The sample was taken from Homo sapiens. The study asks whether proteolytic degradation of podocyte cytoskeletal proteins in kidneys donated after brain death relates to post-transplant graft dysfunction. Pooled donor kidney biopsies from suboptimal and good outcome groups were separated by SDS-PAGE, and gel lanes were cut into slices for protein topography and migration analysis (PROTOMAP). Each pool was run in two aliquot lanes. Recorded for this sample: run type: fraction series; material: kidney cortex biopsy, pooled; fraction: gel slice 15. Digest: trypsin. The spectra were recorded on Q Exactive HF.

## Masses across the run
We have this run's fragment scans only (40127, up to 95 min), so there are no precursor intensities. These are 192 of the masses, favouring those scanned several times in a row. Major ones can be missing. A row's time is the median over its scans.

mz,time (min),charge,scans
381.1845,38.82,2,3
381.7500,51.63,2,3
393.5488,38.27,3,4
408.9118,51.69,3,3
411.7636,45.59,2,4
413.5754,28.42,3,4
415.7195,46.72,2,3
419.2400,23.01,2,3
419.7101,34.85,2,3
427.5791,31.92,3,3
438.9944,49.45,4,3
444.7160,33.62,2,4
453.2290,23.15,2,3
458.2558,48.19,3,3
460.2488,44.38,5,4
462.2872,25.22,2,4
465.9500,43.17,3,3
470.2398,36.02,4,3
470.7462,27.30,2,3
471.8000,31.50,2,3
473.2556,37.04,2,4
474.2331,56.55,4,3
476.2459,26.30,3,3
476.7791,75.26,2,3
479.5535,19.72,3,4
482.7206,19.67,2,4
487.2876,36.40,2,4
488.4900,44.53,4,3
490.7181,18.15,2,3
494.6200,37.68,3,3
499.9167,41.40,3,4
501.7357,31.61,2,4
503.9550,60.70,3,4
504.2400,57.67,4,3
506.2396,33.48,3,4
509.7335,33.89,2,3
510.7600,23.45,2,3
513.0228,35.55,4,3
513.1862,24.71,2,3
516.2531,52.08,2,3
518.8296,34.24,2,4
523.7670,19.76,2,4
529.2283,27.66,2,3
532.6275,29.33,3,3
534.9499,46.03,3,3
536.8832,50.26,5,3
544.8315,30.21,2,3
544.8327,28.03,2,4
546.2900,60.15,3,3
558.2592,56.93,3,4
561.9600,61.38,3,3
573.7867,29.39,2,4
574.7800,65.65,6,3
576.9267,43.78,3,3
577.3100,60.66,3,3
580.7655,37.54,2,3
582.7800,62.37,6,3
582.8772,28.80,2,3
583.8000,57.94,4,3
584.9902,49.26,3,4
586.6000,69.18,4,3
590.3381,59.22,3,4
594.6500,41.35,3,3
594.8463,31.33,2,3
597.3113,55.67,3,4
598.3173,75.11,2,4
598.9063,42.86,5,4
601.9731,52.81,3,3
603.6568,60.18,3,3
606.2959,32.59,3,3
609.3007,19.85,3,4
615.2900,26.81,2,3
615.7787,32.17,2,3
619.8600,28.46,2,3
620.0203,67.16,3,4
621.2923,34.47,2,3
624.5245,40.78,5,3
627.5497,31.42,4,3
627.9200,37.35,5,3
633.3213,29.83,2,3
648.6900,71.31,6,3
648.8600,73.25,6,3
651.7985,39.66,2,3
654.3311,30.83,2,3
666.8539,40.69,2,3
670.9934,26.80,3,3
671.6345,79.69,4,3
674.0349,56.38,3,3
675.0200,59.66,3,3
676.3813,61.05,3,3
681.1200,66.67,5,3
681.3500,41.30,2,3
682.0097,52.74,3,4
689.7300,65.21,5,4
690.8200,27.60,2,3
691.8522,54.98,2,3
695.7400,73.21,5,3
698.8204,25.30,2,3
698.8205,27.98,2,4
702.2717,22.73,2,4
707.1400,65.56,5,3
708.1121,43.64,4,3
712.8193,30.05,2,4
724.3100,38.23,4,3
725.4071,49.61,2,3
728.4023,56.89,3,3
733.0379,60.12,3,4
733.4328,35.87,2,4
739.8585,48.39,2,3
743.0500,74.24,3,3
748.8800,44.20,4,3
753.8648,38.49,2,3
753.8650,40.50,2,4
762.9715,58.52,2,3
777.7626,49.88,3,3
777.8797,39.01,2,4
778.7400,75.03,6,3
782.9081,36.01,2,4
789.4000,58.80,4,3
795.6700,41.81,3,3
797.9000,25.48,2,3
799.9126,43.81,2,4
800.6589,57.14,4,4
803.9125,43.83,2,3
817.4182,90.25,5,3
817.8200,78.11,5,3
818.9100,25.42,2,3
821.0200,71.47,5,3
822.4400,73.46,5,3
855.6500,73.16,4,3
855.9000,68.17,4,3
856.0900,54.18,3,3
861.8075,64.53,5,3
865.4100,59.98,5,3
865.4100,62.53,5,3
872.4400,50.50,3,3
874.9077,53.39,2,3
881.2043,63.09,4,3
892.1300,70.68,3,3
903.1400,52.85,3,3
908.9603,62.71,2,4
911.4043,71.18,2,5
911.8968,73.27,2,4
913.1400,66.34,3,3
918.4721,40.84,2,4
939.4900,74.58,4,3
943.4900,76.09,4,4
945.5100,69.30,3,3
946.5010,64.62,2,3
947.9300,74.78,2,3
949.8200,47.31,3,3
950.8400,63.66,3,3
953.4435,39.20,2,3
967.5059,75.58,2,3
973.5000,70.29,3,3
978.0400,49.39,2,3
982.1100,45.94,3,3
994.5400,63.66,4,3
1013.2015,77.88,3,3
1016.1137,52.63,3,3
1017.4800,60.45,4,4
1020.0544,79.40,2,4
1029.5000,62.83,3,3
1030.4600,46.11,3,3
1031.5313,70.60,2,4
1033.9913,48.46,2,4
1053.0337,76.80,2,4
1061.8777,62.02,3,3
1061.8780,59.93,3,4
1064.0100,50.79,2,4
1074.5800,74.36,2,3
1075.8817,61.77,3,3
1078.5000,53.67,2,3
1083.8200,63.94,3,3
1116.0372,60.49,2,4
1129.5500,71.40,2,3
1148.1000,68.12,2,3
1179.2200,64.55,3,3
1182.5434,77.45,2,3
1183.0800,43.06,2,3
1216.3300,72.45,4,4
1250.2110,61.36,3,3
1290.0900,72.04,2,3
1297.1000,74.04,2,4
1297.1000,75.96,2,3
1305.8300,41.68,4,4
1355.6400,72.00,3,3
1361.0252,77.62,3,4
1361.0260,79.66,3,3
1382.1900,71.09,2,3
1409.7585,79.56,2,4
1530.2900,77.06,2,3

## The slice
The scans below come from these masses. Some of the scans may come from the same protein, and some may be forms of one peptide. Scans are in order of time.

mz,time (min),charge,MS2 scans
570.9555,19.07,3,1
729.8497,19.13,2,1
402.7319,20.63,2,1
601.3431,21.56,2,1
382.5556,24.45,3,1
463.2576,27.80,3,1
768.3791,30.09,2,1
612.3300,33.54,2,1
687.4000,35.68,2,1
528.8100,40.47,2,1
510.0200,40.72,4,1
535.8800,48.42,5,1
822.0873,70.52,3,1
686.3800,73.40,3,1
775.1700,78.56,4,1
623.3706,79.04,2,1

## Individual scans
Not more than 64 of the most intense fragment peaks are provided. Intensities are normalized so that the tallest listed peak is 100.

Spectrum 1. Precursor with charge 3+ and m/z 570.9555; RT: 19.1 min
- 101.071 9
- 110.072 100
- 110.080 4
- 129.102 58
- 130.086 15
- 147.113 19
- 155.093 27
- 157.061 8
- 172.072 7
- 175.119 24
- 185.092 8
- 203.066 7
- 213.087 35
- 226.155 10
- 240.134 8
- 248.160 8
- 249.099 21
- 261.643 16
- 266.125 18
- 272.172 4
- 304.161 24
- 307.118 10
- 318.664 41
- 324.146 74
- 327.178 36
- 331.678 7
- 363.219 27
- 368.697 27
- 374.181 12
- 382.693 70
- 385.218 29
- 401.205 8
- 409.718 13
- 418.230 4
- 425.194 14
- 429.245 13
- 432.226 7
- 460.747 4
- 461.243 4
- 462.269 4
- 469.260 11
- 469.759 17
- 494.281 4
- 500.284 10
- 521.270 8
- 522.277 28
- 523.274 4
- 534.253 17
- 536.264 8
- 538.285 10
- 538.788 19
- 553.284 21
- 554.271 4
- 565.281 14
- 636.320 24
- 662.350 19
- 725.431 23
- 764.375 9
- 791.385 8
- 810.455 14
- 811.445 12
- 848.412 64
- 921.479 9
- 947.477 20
Leading candidate: RVEHNQVGEKTEER
Confidence in the match: near certain
Other possibilities: none found
Fragment ions: 175.12 [y1]; 304.16 [y2]; 534.25 [y4]; 662.35 [y5]; 331.68 [y5²⁺]; 791.39 [y6]; 848.41 [y7]; 947.48 [y8]; 385.22 [b3]; 522.28 [b4]; 261.64 [b4²⁺]; 636.32 [b5]; 318.66 [b5²⁺]; 764.38 [b6]; 382.69 [b6²⁺]; 432.23 [b7²⁺]; 374.18 [b6-NH3²⁺]; 494.28 [a4]; 565.28 [precursor-NH3³⁺]; 101.07 [imm Q]; 110.07 [imm H]

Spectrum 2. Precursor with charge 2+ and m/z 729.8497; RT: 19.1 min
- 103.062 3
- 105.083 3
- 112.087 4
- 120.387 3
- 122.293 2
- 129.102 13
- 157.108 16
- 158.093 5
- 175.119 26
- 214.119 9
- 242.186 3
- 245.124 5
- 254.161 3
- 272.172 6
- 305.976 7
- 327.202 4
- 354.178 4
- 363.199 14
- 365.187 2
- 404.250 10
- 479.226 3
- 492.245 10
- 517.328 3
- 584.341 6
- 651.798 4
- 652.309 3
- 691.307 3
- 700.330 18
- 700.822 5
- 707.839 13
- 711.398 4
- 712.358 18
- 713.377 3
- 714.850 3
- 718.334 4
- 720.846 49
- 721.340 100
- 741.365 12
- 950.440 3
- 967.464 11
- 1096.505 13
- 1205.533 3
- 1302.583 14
Leading candidate: RPGGTQGSPEETSR
Confidence in the match: very likely
Other possibilities: none found
Fragment ions: 175.12 [y1]; 363.20 [y3]; 492.25 [y4]; 718.33 [y6]; 1205.53 [y12]; 1302.58 [y13]; 651.80 [y13²⁺]; 254.16 [b2]; 741.37 [b8]; 967.46 [b10]; 1096.51 [b11]; 157.11 [y1-H2O]; 158.09 [y1-NH3]; 245.12 [y2-NH3]; 700.33 [y6-H2O]; 950.44 [b10-NH3]; 720.85 [precursor-H2O²⁺]; 721.34 [precursor-NH3²⁺]; 112.09 [imm R-NH3]

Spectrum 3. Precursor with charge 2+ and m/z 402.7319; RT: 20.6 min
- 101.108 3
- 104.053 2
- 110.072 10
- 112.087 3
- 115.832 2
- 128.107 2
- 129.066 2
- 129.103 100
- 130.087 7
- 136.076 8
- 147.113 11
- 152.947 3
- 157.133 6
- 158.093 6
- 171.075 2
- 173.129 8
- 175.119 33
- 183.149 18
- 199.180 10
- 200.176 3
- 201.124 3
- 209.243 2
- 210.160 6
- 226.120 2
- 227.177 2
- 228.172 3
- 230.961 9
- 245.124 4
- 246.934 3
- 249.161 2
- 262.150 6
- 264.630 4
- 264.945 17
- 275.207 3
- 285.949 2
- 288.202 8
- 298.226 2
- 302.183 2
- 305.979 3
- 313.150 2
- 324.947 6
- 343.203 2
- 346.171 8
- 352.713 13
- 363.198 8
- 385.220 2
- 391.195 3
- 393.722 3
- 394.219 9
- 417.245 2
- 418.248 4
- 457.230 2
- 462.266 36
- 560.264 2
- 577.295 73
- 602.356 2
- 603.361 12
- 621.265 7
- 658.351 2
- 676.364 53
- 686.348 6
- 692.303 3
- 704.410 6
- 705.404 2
Leading candidate: KVDVTSR
Confidence in the match: near certain
Other possibilities: none found
Fragment ions: 175.12 [y1]; 262.15 [y2]; 363.20 [y3]; 462.27 [y4]; 577.30 [y5]; 676.36 [y6]; 228.17 [b2]; 343.20 [b3]; 158.09 [y1-NH3]; 245.12 [y2-NH3]; 346.17 [y3-NH3]; 560.26 [y5-NH3]; 658.35 [y6-H2O]; 210.16 [b2-H2O]; 101.11 [a1]; 200.18 [a2]; 393.72 [precursor-H2O²⁺]; 394.22 [precursor-NH3²⁺]; 173.13 [VT-CO internal]; 201.12 [VT internal]; 112.09 [imm R-NH3]

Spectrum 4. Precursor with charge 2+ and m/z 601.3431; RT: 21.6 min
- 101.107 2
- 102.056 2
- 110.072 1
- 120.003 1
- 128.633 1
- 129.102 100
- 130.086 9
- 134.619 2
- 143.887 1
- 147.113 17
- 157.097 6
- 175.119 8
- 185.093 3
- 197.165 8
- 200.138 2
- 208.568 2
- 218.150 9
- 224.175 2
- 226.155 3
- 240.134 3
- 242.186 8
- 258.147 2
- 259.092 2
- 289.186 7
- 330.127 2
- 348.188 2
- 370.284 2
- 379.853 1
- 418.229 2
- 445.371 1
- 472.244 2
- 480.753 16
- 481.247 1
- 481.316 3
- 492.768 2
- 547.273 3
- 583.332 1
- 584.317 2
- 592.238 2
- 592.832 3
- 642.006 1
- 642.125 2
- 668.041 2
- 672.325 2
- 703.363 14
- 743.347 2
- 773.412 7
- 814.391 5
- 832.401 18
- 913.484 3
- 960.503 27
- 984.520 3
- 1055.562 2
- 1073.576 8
Leading candidate: KIKEGVEEAAK
Confidence in the match: near certain
Other possibilities: none found
Fragment ions: 147.11 [y1]; 218.15 [y2]; 289.19 [y3]; 418.23 [y4]; 547.27 [y5]; 703.36 [y7]; 832.40 [y8]; 960.50 [y9]; 480.75 [y9²⁺]; 1073.58 [y10]; 242.19 [b2]; 370.28 [b3]; 913.48 [b8]; 984.52 [b9]; 492.77 [b9²⁺]; 1055.56 [b10]; 129.10 [y1-H2O]; 130.09 [y1-NH3]; 200.14 [y2-H2O]; 814.39 [y8-H2O]; 472.24 [y9-NH3²⁺]; 224.18 [b2-H2O]; 481.32 [b4-H2O]; 101.11 [a1]; 592.83 [precursor-NH3²⁺]; 157.10 [GV internal]; 240.13 [KE-H2O internal]; 258.15 [KE internal]; 259.09 [EE internal]; 330.13 [EEA internal]; 102.06 [imm E]

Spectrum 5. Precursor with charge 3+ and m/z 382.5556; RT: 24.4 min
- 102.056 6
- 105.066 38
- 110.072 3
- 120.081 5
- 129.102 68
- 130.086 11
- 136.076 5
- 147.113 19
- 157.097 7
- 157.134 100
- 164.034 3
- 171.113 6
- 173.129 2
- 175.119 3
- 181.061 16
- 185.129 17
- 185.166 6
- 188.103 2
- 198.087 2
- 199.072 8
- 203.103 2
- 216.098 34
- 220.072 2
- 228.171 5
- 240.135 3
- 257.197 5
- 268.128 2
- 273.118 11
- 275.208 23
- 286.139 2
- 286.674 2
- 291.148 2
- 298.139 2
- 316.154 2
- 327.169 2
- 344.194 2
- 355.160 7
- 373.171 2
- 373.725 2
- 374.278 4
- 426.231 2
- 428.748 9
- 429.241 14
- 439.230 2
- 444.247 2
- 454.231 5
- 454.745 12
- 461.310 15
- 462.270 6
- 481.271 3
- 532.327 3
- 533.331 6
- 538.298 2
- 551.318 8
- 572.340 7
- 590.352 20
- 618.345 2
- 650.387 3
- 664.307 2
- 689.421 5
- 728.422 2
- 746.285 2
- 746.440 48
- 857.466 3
Leading candidate: ALSQGVESVKK
Confidence in the match: near certain
Other possibilities: none found
Fragment ions: 147.11 [y1]; 275.21 [y2]; 374.28 [y3]; 461.31 [y4]; 590.35 [y5]; 689.42 [y6]; 746.44 [y7]; 373.73 [y7²⁺]; 481.27 [y9²⁺]; 185.13 [b2]; 129.10 [y1-H2O]; 130.09 [y1-NH3]; 257.20 [y2-H2O]; 572.34 [y5-H2O]; 286.67 [y5-H2O²⁺]; 428.75 [y8-H2O²⁺]; 429.24 [y8-NH3²⁺]; 439.23 [b5-H2O]; 538.30 [b6-H2O]; 157.13 [a2]; 157.10 [GV internal]; 188.10 [SQ-CO internal]; 198.09 [SQ-H2O internal]; 216.10 [SQ internal]; 228.17 [VK internal]; 268.13 [GVE-H2O internal]; 273.12 [SQG internal]; 286.14 [GVE internal]; 298.14 [VES-H2O internal]; 316.15 [VES internal]; 373.17 [GVES internal]; 444.25 [ESVK internal]; 102.06 [imm E]

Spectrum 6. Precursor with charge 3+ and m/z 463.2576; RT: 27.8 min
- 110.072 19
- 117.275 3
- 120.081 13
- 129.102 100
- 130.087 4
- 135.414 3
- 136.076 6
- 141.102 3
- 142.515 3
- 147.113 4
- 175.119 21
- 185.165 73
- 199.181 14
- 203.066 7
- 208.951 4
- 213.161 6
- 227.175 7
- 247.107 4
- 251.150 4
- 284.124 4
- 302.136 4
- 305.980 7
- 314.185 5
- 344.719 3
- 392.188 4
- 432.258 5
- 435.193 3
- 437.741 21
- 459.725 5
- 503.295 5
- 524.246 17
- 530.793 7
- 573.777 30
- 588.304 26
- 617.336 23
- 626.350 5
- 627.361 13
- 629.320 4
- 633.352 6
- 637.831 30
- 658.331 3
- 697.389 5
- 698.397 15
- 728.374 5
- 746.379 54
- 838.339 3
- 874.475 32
Leading candidate: LVDSVKENAGTVR
Confidence in the match: near certain
Other possibilities: none found
Fragment ions: 175.12 [y1]; 432.26 [y4]; 503.30 [y5]; 617.34 [y6]; 746.38 [y7]; 874.48 [y8]; 437.74 [y8²⁺]; 530.79 [y10²⁺]; 588.30 [y11²⁺]; 637.83 [y12²⁺]; 213.16 [b2]; 728.37 [y7-H2O]; 629.32 [y12-NH3²⁺]; 185.17 [a2]; 203.07 [DS internal]; 284.12 [VDS-H2O internal]; 302.14 [VDS internal]

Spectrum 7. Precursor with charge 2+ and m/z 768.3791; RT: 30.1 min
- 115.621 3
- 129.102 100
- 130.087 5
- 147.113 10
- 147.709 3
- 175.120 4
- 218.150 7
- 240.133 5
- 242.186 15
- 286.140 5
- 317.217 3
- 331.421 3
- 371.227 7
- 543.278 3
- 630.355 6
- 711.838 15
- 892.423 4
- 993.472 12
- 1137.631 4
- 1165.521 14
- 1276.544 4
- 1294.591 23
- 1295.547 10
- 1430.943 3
Leading candidate: LKEGDTMMGQQVAK
Confidence in the match: near certain
Other possibilities: none found
Fragment ions: 147.11 [y1]; 218.15 [y2]; 317.22 [y3]; 630.36 [y6]; 892.42 [y8]; 993.47 [y9]; 1165.52 [y11]; 1294.59 [y12]; 711.84 [y13²⁺]; 242.19 [b2]; 371.23 [b3]; 543.28 [b5]; 129.10 [y1-H2O]; 130.09 [y1-NH3]; 1276.54 [y12-H2O]

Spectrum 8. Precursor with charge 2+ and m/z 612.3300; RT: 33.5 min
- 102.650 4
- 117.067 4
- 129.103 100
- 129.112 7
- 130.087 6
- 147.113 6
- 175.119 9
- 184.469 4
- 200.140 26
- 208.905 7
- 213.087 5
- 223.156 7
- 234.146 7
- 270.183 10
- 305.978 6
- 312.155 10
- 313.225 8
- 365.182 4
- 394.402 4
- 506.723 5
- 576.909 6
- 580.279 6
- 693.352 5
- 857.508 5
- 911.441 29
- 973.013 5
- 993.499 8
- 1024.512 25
Leading candidate: AKLSMINTMSK
Confidence in the match: near certain
Other possibilities: none found
Fragment ions: 147.11 [y1]; 234.15 [y2]; 365.18 [y3]; 580.28 [y5]; 693.35 [y6]; 911.44 [y8]; 1024.51 [y9]; 200.14 [b2]; 313.23 [b3]; 129.10 [y1-H2O]; 130.09 [y1-NH3]

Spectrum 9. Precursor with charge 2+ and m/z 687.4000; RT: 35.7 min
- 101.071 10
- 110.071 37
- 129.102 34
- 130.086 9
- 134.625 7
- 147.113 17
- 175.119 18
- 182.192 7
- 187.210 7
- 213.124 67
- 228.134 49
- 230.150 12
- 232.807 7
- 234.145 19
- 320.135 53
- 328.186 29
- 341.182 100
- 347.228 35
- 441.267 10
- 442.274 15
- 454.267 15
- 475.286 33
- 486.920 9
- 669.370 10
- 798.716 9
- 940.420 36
Leading candidate: no reliable match

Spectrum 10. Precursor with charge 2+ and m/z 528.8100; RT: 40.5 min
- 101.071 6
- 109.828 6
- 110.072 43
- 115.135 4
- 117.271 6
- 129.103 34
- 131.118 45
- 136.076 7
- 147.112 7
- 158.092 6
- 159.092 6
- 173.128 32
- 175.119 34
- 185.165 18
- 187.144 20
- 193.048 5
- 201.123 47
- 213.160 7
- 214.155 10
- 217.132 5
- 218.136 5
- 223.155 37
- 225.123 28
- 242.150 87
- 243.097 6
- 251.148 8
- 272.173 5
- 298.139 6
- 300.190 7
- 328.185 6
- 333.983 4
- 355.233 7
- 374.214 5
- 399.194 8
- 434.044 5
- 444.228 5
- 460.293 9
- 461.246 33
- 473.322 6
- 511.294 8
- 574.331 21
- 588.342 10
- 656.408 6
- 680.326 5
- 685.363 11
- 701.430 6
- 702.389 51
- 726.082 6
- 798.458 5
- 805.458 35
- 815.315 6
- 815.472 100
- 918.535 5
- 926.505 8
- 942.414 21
Leading candidate: LQIQLSAQR
Confidence in the match: near certain
Other possibilities: none found
Fragment ions: 175.12 [y1]; 374.21 [y3]; 461.25 [y4]; 574.33 [y5]; 702.39 [y6]; 815.47 [y7]; 242.15 [b2]; 355.23 [b3]; 158.09 [y1-NH3]; 685.36 [y6-NH3]; 926.51 [y8-NH3]; 225.12 [b2-NH3]; 214.16 [a2]; 173.13 [LS-CO internal]; 201.12 [LS internal]; 101.07 [imm Q]

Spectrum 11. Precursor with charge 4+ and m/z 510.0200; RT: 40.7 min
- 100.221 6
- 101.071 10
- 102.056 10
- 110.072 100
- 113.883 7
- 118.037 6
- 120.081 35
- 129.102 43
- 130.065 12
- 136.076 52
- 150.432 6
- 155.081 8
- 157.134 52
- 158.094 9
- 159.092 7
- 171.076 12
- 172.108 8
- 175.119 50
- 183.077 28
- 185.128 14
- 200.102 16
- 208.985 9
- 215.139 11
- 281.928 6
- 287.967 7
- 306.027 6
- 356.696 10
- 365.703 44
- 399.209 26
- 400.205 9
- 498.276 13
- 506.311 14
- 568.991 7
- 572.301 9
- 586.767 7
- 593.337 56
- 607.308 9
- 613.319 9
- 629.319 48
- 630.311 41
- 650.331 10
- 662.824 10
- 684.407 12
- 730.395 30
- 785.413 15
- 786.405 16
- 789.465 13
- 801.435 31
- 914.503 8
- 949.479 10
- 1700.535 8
Leading candidate: AQDEHTKEALLAHSFLAR
Confidence in the match: very likely
Other possibilities: none found
Fragment ions: 175.12 [y1]; 506.31 [y4]; 593.34 [y5]; 730.40 [y6]; 365.70 [y6²⁺]; 801.44 [y7]; 914.50 [y8]; 613.32 [y16³⁺]; 200.10 [b2]; 158.09 [y1-NH3]; 356.70 [y6-H2O²⁺]; 183.08 [b2-NH3]; 172.11 [a2]; 157.13 [AL-CO internal]; 185.13 [AL internal]; 101.07 [imm Q]; 102.06 [imm E]; 110.07 [imm H]; 120.08 [imm F]

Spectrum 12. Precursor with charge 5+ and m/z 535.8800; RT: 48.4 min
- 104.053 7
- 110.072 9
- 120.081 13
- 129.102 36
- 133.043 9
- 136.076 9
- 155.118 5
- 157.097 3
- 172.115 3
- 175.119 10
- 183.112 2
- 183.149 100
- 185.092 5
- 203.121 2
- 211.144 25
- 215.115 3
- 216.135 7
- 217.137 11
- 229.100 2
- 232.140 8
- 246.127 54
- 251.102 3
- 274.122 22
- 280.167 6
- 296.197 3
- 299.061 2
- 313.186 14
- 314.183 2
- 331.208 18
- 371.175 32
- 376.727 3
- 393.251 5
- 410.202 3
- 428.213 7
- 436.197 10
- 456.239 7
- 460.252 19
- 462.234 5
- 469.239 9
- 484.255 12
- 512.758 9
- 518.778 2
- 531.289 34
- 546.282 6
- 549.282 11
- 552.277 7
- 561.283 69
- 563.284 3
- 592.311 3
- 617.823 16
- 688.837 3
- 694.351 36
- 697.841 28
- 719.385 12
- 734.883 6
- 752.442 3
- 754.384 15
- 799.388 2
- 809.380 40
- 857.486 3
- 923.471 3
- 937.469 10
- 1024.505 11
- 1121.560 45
Leading candidate: no reliable match

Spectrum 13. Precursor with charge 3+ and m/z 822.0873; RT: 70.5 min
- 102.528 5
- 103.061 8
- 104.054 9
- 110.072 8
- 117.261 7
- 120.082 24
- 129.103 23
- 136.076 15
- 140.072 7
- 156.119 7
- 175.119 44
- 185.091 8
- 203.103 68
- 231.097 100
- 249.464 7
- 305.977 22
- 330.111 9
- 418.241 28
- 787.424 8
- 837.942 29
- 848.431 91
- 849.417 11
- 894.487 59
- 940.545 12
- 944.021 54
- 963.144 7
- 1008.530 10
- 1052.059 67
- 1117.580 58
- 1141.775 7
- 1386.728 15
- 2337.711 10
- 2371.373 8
Leading candidate: TEMSEVLTEILRVDPAFDKDR
Confidence in the match: near certain
Other possibilities: none found
Fragment ions: 175.12 [y1]; 418.24 [y3]; 848.43 [y7]; 787.42 [y13²⁺]; 837.94 [y14²⁺]; 894.49 [y15²⁺]; 944.02 [y16²⁺]; 1052.06 [y18²⁺]; 1117.58 [y19²⁺]; 231.10 [b2]; 203.10 [a2]; 104.05 [imm M]; 120.08 [imm F]

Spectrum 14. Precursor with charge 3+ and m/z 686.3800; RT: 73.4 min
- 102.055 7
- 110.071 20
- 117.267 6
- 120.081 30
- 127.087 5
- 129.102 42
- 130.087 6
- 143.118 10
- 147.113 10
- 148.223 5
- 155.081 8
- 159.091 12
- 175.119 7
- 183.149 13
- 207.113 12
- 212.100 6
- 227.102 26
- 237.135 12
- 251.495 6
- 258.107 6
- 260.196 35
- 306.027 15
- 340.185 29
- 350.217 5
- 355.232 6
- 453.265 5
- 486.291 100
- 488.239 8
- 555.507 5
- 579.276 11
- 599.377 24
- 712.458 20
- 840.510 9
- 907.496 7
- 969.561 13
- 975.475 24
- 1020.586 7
Leading candidate: SFKDTPLEGLEQLLPELK
Confidence in the match: near certain
Other possibilities: none found
Fragment ions: 147.11 [y1]; 260.20 [y2]; 486.29 [y4]; 599.38 [y5]; 712.46 [y6]; 840.51 [y7]; 969.56 [y8]; 579.28 [b5]; 975.48 [b9]; 488.24 [b9²⁺]; 129.10 [y1-H2O]; 130.09 [y1-NH3]; 207.11 [a2]; 227.10 [PE internal]; 258.11 [EQ internal]; 340.19 [PLE internal]; 355.23 [QLL internal]; 102.06 [imm E]; 120.08 [imm F]

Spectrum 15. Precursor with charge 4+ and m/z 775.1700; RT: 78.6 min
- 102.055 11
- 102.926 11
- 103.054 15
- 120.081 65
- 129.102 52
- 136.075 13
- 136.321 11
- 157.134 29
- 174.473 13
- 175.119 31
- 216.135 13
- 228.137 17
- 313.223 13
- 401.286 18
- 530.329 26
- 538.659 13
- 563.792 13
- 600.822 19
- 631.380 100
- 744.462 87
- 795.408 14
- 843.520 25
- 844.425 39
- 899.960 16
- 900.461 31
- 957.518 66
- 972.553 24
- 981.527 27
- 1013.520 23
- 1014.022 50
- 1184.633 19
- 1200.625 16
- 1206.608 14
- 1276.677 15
Leading candidate: ALTDKVTDLLGGLFSKTEM(ox)SEVLTEILR at M+2
Confidence in the match: very likely
Other possibilities: none found
Fragment ions: 175.12 [y1]; 401.29 [y3]; 530.33 [y4]; 631.38 [y5]; 744.46 [y6]; 843.52 [y7]; 972.55 [y8]; 1206.61 [y10]; 899.96 [y15²⁺]; 1013.52 [y18²⁺]; 844.43 [b8]; 957.52 [b9]; 1184.63 [b12]; 981.53 [y18-CH4SO²⁺]; 157.13 [a2]; 216.14 [SK internal]; 102.06 [imm E]; 120.08 [imm F]; 900.46 [y15²⁺+i]; 1014.02 [y18²⁺+i]

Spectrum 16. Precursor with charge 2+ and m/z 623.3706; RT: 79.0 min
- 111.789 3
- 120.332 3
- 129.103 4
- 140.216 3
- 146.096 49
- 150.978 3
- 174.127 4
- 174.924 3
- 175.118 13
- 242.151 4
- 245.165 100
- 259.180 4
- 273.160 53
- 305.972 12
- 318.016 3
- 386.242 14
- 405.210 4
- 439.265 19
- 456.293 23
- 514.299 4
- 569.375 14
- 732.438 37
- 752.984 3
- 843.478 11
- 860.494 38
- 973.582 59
Leading candidate: (+26)-VFLQYLPAIR
Confidence in the match: very likely
Other possibilities: none found
Fragment ions: 175.12 [y1]; 456.29 [y4]; 569.38 [y5]; 732.44 [y6]; 860.49 [y7]; 973.58 [y8]; 273.16 [b2]; 386.24 [b3]; 514.30 [b4]; 439.27 [y4-NH3]; 843.48 [y7-NH3]; 245.17 [a2]; 242.15 [LQ internal]; 405.21 [LQY internal]

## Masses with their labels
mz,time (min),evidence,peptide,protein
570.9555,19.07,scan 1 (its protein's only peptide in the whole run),RVEHNQVGEKTEER,TMPO (rests on one peptide)
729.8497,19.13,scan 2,RPGGTQGSPEETSR,TMEM143
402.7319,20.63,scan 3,KVDVTSR,SH3GL2
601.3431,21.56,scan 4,KIKEGVEEAAK,TIMM44
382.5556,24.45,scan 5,ALSQGVESVKK,TIMM44
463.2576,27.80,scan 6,LVDSVKENAGTVR,PELO
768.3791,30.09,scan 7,LKEGDTMMGQQVAK,PTGR1
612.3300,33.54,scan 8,AKLSMINTMSK,SH3GL2
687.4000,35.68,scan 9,unknown,-
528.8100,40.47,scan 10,LQIQLSAQR,LRATD2
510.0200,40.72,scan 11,AQDEHTKEALLAHSFLAR,TMEM143
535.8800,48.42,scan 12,unknown,-
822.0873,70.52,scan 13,TEMSEVLTEILRVDPAFDKDR,TIMM44
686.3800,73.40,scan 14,SFKDTPLEGLEQLLPELK,TMEM143
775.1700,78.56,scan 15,ALTDKVTDLLGGLFSKTEM(ox)SEVLTEILR at M+2,TIMM44
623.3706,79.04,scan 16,(+26)-VFLQYLPAIR,GNA13

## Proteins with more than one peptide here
- Scans 2, 11 and 14: 3 peptides of Transmembrane protein 143 (TMEM143, Q96AN5). These scans cover residues 253-270 and 361-392 of its 459 residues.
- Scans 3 and 8: 2 peptides of Endophilin-A1 (SH3GL2, Q99962). These scans cover residues 39-45 and 66-76 of its 352 residues.
- Scans 4, 5, 13 and 15: 4 peptides of Mitochondrial import inner membrane translocase subunit TIM44 (TIMM44, O43615). These scans cover residues 144-154, 178-188 and 278-314 of its 452 residues.